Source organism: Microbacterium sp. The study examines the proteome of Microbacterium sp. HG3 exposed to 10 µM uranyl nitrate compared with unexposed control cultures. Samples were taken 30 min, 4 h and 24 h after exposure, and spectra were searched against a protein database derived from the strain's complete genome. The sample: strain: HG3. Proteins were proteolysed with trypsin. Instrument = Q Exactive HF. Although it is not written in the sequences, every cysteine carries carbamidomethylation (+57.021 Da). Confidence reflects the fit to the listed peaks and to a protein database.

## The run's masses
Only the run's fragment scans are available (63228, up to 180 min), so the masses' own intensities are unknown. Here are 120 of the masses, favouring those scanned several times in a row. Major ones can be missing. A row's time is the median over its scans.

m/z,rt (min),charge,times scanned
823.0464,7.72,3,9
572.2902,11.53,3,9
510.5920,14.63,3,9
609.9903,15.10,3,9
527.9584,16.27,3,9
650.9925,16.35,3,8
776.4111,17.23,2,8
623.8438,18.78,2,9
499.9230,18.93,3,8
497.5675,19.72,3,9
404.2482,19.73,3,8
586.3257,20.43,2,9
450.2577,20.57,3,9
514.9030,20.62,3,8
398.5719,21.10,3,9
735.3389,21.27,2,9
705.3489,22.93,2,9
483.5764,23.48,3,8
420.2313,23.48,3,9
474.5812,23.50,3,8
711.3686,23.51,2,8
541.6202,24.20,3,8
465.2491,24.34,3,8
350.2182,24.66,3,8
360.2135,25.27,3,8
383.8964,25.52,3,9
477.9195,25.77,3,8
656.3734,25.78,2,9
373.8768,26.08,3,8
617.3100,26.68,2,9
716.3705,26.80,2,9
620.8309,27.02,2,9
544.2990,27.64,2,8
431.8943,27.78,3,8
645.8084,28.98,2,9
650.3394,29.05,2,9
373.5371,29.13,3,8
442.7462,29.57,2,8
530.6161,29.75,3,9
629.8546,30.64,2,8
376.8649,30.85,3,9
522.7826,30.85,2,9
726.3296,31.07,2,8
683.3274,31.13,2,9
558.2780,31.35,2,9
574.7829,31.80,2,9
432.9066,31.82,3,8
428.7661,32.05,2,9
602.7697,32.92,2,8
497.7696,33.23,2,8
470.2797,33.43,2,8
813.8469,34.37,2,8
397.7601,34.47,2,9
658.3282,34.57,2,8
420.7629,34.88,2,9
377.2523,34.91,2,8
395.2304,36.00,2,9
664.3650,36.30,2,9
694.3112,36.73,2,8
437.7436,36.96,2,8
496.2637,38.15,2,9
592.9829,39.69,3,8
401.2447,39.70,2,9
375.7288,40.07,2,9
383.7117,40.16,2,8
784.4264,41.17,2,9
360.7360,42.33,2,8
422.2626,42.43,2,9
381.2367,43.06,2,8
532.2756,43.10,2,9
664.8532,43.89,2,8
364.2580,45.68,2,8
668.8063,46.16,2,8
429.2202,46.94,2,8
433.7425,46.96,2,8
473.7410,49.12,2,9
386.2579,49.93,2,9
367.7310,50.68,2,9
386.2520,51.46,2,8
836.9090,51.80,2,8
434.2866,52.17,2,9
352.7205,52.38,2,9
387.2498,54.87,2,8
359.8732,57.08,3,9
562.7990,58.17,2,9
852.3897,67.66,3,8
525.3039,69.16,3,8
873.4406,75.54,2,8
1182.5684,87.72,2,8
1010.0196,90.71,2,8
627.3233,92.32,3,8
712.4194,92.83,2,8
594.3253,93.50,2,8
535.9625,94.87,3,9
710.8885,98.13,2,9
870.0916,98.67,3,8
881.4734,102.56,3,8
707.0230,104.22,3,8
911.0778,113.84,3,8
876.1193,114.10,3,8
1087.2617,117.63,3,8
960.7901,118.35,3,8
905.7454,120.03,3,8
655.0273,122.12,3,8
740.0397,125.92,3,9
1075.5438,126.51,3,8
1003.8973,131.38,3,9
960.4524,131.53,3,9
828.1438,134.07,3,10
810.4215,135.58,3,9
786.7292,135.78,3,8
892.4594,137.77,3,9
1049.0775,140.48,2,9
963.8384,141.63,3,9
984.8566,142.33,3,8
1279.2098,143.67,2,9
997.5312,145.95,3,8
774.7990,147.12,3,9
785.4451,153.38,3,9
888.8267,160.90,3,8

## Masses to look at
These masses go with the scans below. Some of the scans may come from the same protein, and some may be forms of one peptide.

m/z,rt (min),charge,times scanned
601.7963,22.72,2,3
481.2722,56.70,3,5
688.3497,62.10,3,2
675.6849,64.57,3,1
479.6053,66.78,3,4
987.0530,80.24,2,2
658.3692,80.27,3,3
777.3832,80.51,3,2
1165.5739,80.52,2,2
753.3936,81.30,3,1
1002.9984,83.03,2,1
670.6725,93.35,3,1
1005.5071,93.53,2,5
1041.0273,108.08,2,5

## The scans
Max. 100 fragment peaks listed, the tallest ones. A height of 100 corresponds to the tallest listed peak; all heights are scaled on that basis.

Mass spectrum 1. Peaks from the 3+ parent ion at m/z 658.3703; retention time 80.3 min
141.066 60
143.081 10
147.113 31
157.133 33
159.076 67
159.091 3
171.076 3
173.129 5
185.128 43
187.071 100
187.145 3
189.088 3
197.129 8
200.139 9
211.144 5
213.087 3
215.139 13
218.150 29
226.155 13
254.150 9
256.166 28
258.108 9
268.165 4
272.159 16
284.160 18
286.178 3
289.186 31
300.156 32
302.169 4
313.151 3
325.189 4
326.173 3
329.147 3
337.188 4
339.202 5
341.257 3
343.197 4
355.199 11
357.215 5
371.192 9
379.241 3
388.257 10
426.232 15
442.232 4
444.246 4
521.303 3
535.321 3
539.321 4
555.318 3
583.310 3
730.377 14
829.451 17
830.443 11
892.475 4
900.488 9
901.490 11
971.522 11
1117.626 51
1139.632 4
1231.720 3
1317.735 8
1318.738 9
Assignment: GEIAALTSLPKDELFVAAK
Confidence in the match: confident, 99%
What each peak is:
m/z 147.113: y1
m/z 218.150: y2
m/z 289.186: y3
m/z 388.257: y4
m/z 535.321: y5
m/z 268.165: y5++
m/z 892.475: y8
m/z 1117.626: y10
m/z 1317.735: y12
m/z 187.071: b2
m/z 300.156: b3
m/z 371.192: b4
m/z 442.232: b5
m/z 555.318: b6
m/z 200.139: y2-H2O
m/z 159.076: a2
m/z 272.159: a3
m/z 343.197: a4
m/z 143.081: internal-AA
m/z 157.133: internal-IA-CO
m/z 171.076: internal-TS-H2O
m/z 185.128: internal-IA
m/z 187.145: internal-LT-CO
m/z 189.088: internal-TS
m/z 197.129: internal-LT-H2O
m/z 211.144: internal-LP
m/z 215.139: internal-LT
m/z 226.155: internal-PK
m/z 256.166: internal-IAA
m/z 284.160: internal-LTS-H2O
m/z 286.178: internal-ALT
m/z 302.169: internal-LTS
m/z 357.215: internal-AALT
m/z 583.310: internal-PKDEL
m/z 730.377: internal-PKDELF
m/z 1318.738: y12 isotope

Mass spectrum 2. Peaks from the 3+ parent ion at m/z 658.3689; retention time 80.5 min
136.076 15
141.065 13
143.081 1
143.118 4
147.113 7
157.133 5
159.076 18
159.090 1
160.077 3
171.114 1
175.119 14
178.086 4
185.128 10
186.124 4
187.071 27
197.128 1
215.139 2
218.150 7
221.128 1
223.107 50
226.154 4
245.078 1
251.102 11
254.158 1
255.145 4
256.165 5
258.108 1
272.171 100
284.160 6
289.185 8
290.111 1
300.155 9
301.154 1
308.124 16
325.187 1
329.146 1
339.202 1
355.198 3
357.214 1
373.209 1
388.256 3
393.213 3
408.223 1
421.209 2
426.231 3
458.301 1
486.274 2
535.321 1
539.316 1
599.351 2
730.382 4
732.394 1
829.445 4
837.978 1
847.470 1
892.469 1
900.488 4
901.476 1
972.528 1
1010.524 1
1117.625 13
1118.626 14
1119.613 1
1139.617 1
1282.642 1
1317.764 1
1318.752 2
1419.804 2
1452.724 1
Same precursor as scan 1 and at about the same time. The peaks in common include that scan's b3, y1, y2, y3, y4, y5, y8 and y10.
Assignment: GEIAALTSLPKDELFVAAK
Confidence in the match: confident, 99%
What each peak is:
m/z 147.113: y1
m/z 218.150: y2
m/z 289.185: y3
m/z 388.256: y4
m/z 535.321: y5
m/z 892.469: y8
m/z 1117.625: y10
m/z 187.071: b2
m/z 300.155: b3
m/z 159.076: a2
m/z 256.165: internal-IAA
m/z 357.214: internal-AALT
m/z 373.209: internal-ALTS
m/z 1118.626: y10 isotope
Likely interfering peptide: SYGLIDEGKYTFLVDPR [z=3] - y1 175.119, b2 251.102, y2 272.171, b3 308.124, b4 421.209, y5 599.351, y7 847.470, y8 1010.524

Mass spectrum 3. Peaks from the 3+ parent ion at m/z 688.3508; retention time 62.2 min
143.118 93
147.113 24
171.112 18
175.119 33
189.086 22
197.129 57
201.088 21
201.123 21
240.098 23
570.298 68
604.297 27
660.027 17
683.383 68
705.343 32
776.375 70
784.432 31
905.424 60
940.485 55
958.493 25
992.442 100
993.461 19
Assignment: DRLNALTSSLSEATEQEAK
Confidence in the match: fairly confident, 90%
What each peak is:
m/z 147.113: y1
m/z 604.297: y5
m/z 705.343: y6
m/z 776.375: y7
m/z 905.424: y8
m/z 992.442: y9
m/z 570.298: b5
m/z 683.383: b6
m/z 784.432: b7
m/z 958.493: b9
m/z 201.123: y2-NH3
m/z 940.485: b9-H2O
m/z 189.086: internal-TS
m/z 201.088: internal-EA

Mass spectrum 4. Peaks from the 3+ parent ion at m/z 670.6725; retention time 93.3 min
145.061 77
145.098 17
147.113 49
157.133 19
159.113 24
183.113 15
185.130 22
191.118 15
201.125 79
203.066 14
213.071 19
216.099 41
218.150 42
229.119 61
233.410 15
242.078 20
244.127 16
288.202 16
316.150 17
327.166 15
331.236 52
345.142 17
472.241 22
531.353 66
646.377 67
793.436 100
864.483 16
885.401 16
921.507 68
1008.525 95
Assignment: LDSGVTAGDSVSGAFDSLLAK
Confidence in the match: confident, 99%
Source protein: a variant or close relative of ATP-grasp domain-containing protein (F6W70_15260, A0A4Y4B6G9, Microbacterium maritypicum)
What each peak is:
m/z 147.113: y1
m/z 218.150: y2
m/z 331.236: y3
m/z 531.353: y5
m/z 646.377: y6
m/z 793.436: y7
m/z 864.483: y8
m/z 921.507: y9
m/z 1008.525: y10
m/z 229.119: b2
m/z 316.150: b3
m/z 472.241: b5
m/z 885.401: b10-H2O
m/z 201.125: a2
m/z 145.061: internal-SG
m/z 157.133: internal-LA-CO
m/z 185.130: internal-LA
m/z 203.066: internal-DS
m/z 216.099: internal-SGA
m/z 244.127: internal-SGV
m/z 345.142: internal-TAGD

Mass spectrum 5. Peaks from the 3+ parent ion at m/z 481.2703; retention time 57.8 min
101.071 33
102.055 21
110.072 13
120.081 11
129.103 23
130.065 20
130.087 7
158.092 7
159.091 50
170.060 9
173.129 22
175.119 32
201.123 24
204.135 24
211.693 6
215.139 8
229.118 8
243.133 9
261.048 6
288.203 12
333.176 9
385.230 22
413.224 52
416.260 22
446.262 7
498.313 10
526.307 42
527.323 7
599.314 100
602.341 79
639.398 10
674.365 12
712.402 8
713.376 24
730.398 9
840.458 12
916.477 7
Assignment: VRDIDLQWQLR
Confidence in the match: confident, 99%
Source protein: Uncharacterized protein (MLI01_17730, A0A4Y4B567, Microbacterium maritypicum)
What each peak is:
m/z 175.119: y1
m/z 288.203: y2
m/z 416.260: y3
m/z 602.341: y4
m/z 730.398: y5
m/z 599.314: b5
m/z 712.402: b6
m/z 840.458: b7
m/z 158.092: y1-NH3
m/z 713.376: y5-NH3
m/z 120.081: b2-NH3++
m/z 201.123: internal-DI-CO
m/z 229.118: internal-DI
m/z 101.071: immonium Q
m/z 159.091: immonium W
Likely interfering peptide: RANALLELDIEGK [z=3] - y2 204.135, y3 333.176, b4 413.224, y4 446.262, b5 526.307, b6 639.398

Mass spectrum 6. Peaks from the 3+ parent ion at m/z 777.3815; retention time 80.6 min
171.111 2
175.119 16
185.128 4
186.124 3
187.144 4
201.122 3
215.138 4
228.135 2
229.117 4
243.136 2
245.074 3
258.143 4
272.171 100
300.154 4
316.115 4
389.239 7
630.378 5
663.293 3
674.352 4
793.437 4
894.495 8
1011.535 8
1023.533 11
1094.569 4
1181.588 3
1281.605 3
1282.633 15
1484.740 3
Assignment: LADEAYALGGSTSAETYLQIEK
Confidence in the match: confident, 99%
Source protein: ATP-grasp domain-containing protein (F6W70_15260, A0A4Y4B6G9, Microbacterium maritypicum)
What each peak is:
m/z 389.239: y3
m/z 630.378: y5
m/z 793.437: y6
m/z 894.495: y7
m/z 1023.533: y8
m/z 1094.569: y9
m/z 1181.588: y10
m/z 1282.633: y11
m/z 185.128: b2
m/z 300.154: b3
m/z 663.293: b6
m/z 258.143: y2-H2O
m/z 228.135: internal-LGG
m/z 316.115: internal-ADE

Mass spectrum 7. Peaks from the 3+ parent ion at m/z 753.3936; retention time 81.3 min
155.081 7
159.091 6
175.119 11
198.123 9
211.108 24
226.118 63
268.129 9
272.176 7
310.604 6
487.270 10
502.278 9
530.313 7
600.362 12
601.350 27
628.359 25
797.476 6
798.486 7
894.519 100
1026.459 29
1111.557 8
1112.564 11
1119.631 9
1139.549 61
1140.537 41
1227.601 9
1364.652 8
Assignment: IN[-17.0265]GEDPGRGFLPQPGPIHVFK
Confidence in the match: tentative, 40%
Could also be: none of these (tentative, 60%)
Source protein: ATP-grasp domain-containing protein (F6W70_15260, A0A4Y4B6G9, Microbacterium maritypicum), if the peptide is right
What each peak is:
m/z 530.313: y4
m/z 797.476: y7
m/z 894.519: y8
m/z 1119.631: y10
m/z 211.108: b2
m/z 268.129: b3
m/z 1026.459: b10
m/z 1139.549: b11
m/z 1364.652: b13
m/z 1111.557: a11
m/z 155.081: internal-PG
m/z 198.123: internal-PQ-CO
m/z 226.118: internal-PQ
m/z 502.278: internal-PGPIH
m/z 601.350: internal-PGPIHV
m/z 628.359: internal-PGRGFL
m/z 798.486: y7 isotope
m/z 1112.564: a11 isotope

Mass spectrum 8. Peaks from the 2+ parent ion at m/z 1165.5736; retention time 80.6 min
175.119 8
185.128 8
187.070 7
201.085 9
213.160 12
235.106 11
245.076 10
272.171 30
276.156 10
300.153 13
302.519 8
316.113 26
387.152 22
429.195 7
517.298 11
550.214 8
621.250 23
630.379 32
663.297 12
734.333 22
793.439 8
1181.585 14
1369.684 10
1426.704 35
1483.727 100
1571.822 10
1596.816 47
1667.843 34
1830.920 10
The same neutral mass as scan 6, at another charge and at about the same time. Shared peaks include scan 6's b2, b3, b6, y5, y6 and y10.
Assignment: LADEAYALGGSTSAETYLQIEK
Confidence in the match: confident, 99%
Source protein: ATP-grasp domain-containing protein (F6W70_15260, A0A4Y4B6G9, Microbacterium maritypicum)
What each peak is:
m/z 276.156: y2
m/z 517.298: y4
m/z 630.379: y5
m/z 793.439: y6
m/z 1181.585: y10
m/z 1369.684: y12
m/z 1426.704: y13
m/z 1483.727: y14
m/z 1596.816: y15
m/z 1667.843: y16
m/z 1830.920: y17
m/z 185.128: b2
m/z 300.153: b3
m/z 429.195: b4
m/z 663.297: b6
m/z 734.333: b7
m/z 187.070: internal-AD
m/z 201.085: internal-EA
m/z 235.106: internal-AY
m/z 245.076: internal-DE
m/z 316.113: internal-ADE
m/z 387.152: internal-ADEA

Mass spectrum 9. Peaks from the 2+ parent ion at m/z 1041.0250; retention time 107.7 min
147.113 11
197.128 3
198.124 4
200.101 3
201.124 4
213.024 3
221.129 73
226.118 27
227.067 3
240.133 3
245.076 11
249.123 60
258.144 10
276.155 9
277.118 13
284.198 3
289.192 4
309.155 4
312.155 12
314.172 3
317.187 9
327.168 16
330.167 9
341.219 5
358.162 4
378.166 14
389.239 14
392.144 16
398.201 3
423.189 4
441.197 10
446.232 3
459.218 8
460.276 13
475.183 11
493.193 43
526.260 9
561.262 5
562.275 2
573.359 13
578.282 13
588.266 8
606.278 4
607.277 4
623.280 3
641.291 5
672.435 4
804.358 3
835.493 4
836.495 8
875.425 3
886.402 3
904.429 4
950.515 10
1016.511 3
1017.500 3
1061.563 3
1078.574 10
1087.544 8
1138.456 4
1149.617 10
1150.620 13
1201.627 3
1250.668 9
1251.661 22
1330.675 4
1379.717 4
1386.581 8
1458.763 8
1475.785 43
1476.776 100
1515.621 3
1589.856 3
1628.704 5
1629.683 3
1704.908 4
Assignment: TFEDLPQTAQDYVLALEK
Confidence in the match: confident, 99%
What each peak is:
m/z 147.113: y1
m/z 276.155: y2
m/z 389.239: y3
m/z 460.276: y4
m/z 573.359: y5
m/z 672.435: y6
m/z 835.493: y7
m/z 950.515: y8
m/z 1078.574: y9
m/z 1149.617: y10
m/z 1250.668: y11
m/z 1475.785: y13
m/z 249.123: b2
m/z 378.166: b3
m/z 493.193: b4
m/z 606.278: b5
m/z 258.144: y2-H2O
m/z 1061.563: y9-NH3
m/z 1458.763: y13-NH3
m/z 475.183: b4-H2O
m/z 588.266: b5-H2O
m/z 221.129: a2
m/z 578.282: a5
m/z 198.124: internal-PQ-CO
m/z 200.101: internal-AQ
m/z 226.118: internal-PQ
m/z 227.067: internal-ED-H2O
m/z 245.076: internal-ED
m/z 277.118: internal-FE
m/z 284.198: internal-VLA
m/z 309.155: internal-PQT-H2O
m/z 314.172: internal-ALE
m/z 327.168: internal-PQT
m/z 358.162: internal-EDL
m/z 392.144: internal-FED
m/z 398.201: internal-PQTA
m/z 526.260: internal-PQTAQ
m/z 641.291: internal-PQTAQD
m/z 1150.620: y10 isotope

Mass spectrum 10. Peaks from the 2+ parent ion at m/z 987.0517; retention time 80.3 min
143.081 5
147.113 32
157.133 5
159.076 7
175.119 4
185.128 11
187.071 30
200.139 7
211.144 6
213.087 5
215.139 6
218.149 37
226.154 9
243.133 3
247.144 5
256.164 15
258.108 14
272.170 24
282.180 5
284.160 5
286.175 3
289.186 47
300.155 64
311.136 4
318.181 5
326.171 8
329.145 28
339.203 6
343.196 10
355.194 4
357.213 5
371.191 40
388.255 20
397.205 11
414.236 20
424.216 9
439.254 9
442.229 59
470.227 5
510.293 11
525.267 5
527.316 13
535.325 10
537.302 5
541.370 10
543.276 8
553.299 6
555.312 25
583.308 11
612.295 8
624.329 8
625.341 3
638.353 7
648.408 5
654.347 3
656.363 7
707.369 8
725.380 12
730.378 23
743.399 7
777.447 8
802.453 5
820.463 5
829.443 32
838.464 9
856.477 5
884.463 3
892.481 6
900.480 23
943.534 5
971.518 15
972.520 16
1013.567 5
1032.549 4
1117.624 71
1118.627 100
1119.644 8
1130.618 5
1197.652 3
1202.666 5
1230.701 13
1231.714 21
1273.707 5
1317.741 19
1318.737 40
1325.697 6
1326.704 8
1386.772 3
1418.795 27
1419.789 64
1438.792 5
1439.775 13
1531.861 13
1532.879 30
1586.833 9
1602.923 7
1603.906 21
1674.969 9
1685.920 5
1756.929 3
Same neutral mass as scan 1, at another charge and at about the same time. The peaks in common include that scan's y1, y2, y3, y4, y5, y8, y10 and y12.
Assignment: GEIAALTSLPKDELFVAAK
Confidence in the match: confident, 99%
What each peak is:
m/z 147.113: y1
m/z 218.149: y2
m/z 289.186: y3
m/z 388.255: y4
m/z 535.325: y5
m/z 648.408: y6
m/z 777.447: y7
m/z 892.481: y8
m/z 1117.624: y10
m/z 1230.701: y11
m/z 1317.741: y12
m/z 1418.795: y13
m/z 1531.861: y14
m/z 1602.923: y15
m/z 187.071: b2
m/z 300.155: b3
m/z 371.191: b4
m/z 442.229: b5
m/z 555.312: b6
m/z 656.363: b7
m/z 743.399: b8
m/z 856.477: b9
m/z 1325.697: b13
m/z 1438.792: b14
m/z 200.139: y2-H2O
m/z 424.216: b5-H2O
m/z 537.302: b6-H2O
m/z 638.353: b7-H2O
m/z 725.380: b8-H2O
m/z 838.464: b9-H2O
m/z 654.347: b13-H2O++
m/z 159.076: a2
m/z 343.196: a4
m/z 414.236: a5
m/z 527.316: a6
m/z 143.081: internal-AA
m/z 157.133: internal-IA-CO
m/z 185.128: internal-IA
m/z 211.144: internal-LP
m/z 215.139: internal-LT
m/z 226.154: internal-PK
m/z 243.133: internal-EI
m/z 247.144: internal-FV
m/z 256.164: internal-IAA
m/z 286.175: internal-ALT
m/z 318.181: internal-FVA
m/z 357.213: internal-AALT
m/z 470.227: internal-PKDE
m/z 583.308: internal-PKDEL
m/z 730.378: internal-PKDELF
m/z 1326.704: b13 isotope

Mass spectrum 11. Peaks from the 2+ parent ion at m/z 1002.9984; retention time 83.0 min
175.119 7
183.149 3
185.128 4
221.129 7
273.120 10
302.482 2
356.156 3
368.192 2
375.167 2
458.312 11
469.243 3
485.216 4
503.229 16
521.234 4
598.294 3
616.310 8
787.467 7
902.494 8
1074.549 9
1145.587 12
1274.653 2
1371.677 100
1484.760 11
Assignment: TFSGGALPEAGDDTIDAIVR
Confidence in the match: fairly confident, 90%
What each peak is:
m/z 175.119: y1
m/z 458.312: y4
m/z 787.467: y7
m/z 902.494: y8
m/z 1074.549: y10
m/z 1145.587: y11
m/z 1371.677: y13
m/z 1484.760: y14
m/z 521.234: b6
m/z 375.167: b4-H2O
m/z 503.229: b6-H2O
m/z 616.310: b7-H2O
m/z 221.129: a2
m/z 185.128: internal-AL
m/z 273.120: internal-SGGA

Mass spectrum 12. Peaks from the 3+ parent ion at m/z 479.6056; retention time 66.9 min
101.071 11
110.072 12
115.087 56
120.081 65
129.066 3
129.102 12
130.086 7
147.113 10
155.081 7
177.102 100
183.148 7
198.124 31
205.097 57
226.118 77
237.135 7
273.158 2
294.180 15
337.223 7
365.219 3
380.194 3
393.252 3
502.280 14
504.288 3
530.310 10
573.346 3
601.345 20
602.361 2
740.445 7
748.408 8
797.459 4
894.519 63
Assignment: GFLPQPGPIHVFK
Confidence in the match: confident, 99%
Source protein: ATP-grasp domain-containing protein (F6W70_15260, A0A4Y4B6G9, Microbacterium maritypicum)
What each peak is:
m/z 147.113: y1
m/z 294.180: y2
m/z 393.252: y3
m/z 530.310: y4
m/z 740.445: y6
m/z 797.459: y7
m/z 894.519: y8
m/z 205.097: b2
m/z 129.102: y1-H2O
m/z 130.086: y1-NH3
m/z 177.102: a2
m/z 155.081: internal-PG
m/z 198.124: internal-PQ-CO
m/z 226.118: internal-PQ
m/z 237.135: internal-HV
m/z 365.219: internal-PGPI
m/z 380.194: internal-PQPG
m/z 502.280: internal-PGPIH
m/z 601.345: internal-PGPIHV
m/z 101.071: immonium Q
m/z 110.072: immonium H
m/z 120.081: immonium F

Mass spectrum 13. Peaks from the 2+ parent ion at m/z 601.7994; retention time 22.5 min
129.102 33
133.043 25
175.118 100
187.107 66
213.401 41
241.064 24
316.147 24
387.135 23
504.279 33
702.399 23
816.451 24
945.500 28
Assignment: CPENVVTVER
Confidence in the match: fairly confident, 90%
Source protein: Bifunctional riboflavin kinase/FAD synthetase (NMQ05_10525, A0ACD4B212, Microbacterium maritypicum)
What each peak is:
m/z 175.118: y1
m/z 504.279: y4
m/z 816.451: y7
m/z 945.500: y8
m/z 387.135: b3
m/z 133.043: a1

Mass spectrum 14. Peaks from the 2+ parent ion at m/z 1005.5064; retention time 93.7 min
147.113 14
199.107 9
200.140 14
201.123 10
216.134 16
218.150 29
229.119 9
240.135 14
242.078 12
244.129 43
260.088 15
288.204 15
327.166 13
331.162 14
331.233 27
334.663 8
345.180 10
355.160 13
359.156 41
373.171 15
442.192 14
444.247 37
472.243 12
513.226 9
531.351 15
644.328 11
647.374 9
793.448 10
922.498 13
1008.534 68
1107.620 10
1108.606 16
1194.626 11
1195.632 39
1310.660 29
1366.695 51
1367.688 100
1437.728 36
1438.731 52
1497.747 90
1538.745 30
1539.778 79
The same neutral mass as scan 4, in a different charge state and at about the same time. Recurring here: that scan's b2, b5, y1, y2, y3, y5, y7 and y10.
Assignment: LDSGVTAGDSVSGAFDSLLAK
Confidence in the match: confident, 99%
Source protein: a variant or close relative of ATP-grasp domain-containing protein (F6W70_15260, A0A4Y4B6G9, Microbacterium maritypicum)
What each peak is:
m/z 147.113: y1
m/z 218.150: y2
m/z 331.233: y3
m/z 531.351: y5
m/z 793.448: y7
m/z 1008.534: y10
m/z 1107.620: y11
m/z 1194.626: y12
m/z 1366.695: y14
m/z 1437.728: y15
m/z 1538.745: y16
m/z 229.119: b2
m/z 373.171: b4
m/z 472.243: b5
m/z 644.328: b7
m/z 200.140: y2-H2O
m/z 355.160: b4-H2O
m/z 201.123: a2
m/z 345.180: a4
m/z 444.247: a5
m/z 242.078: internal-DSG-H2O
m/z 244.129: internal-SGV
m/z 260.088: internal-DSG
m/z 331.162: internal-SVSG
m/z 359.156: internal-DSGV
m/z 1438.731: y15 isotope

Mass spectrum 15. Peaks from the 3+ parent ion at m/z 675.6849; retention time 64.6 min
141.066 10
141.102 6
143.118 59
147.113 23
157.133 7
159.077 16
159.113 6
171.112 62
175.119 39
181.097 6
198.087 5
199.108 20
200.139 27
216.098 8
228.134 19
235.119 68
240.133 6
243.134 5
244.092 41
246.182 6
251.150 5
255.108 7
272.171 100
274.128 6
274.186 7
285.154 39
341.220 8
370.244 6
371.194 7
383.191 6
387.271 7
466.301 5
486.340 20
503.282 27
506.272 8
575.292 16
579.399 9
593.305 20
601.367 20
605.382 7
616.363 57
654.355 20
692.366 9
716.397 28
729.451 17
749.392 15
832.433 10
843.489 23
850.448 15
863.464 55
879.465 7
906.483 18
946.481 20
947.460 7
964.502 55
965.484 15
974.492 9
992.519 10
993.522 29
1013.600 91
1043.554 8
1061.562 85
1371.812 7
Assignment: HPSAISVGTNPTFDDVLVR
Confidence in the match: confident, 99%
Source protein: Bifunctional riboflavin kinase/FAD synthetase (NMQ05_10525, A0ACD4B212, Microbacterium maritypicum)
What each peak is:
m/z 175.119: y1
m/z 274.186: y2
m/z 387.271: y3
m/z 486.340: y4
m/z 601.367: y5
m/z 716.397: y6
m/z 863.464: y7
m/z 1061.562: y9
m/z 235.119: b2
m/z 506.272: b5
m/z 593.305: b6
m/z 692.366: b7
m/z 749.392: b8
m/z 850.448: b9
m/z 370.244: y3-NH3
m/z 1043.554: y9-H2O
m/z 575.292: b6-H2O
m/z 832.433: b9-H2O
m/z 946.481: b10-H2O
m/z 947.460: b10-NH3

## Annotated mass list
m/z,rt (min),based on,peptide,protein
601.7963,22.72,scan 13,CPENVVTVER,Bifunctional riboflavin kinase/FAD synthetase (A0ACD4B212)
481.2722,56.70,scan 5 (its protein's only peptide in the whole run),VRDIDLQWQLR,Uncharacterized protein (A0A4Y4B567) (rests on one peptide)
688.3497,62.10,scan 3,DRLNALTSSLSEATEQEAK,-
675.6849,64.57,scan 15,HPSAISVGTNPTFDDVLVR,Bifunctional riboflavin kinase/FAD synthetase (A0ACD4B212)
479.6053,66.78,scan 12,GFLPQPGPIHVFK,ATP-grasp domain-containing protein (A0A4Y4B6G9)
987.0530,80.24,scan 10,GEIAALTSLPKDELFVAAK,-
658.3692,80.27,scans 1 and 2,GEIAALTSLPKDELFVAAK,-
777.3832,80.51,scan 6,LADEAYALGGSTSAETYLQIEK,ATP-grasp domain-containing protein (A0A4Y4B6G9)
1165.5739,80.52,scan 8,LADEAYALGGSTSAETYLQIEK,ATP-grasp domain-containing protein (A0A4Y4B6G9)
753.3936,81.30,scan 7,IN[-17.0265]GEDPGRGFLPQPGPIHVFK (only a guess),"ATP-grasp domain-containing protein (A0A4Y4B6G9), if the peptide is right"
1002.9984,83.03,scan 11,TFSGGALPEAGDDTIDAIVR,-
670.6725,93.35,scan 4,LDSGVTAGDSVSGAFDSLLAK,a variant or close relative of ATP-grasp domain-containing protein (A0A4Y4B6G9)
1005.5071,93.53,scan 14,LDSGVTAGDSVSGAFDSLLAK,a variant or close relative of ATP-grasp domain-containing protein (A0A4Y4B6G9)
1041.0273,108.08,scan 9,TFEDLPQTAQDYVLALEK,-

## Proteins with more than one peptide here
- Scans 4, 6, 8, 12 and 14: 3 peptides of ATP-grasp domain-containing protein (F6W70_15260, A0A4Y4B6G9, Microbacterium maritypicum) or of its close relatives. Scan 7 may belong here too.
- Scans 13 and 15: 2 peptides of Bifunctional riboflavin kinase/FAD synthetase (NMQ05_10525, A0ACD4B212, Microbacterium maritypicum). These scans cover residues 67-76 and 240-258 of its 316 residues.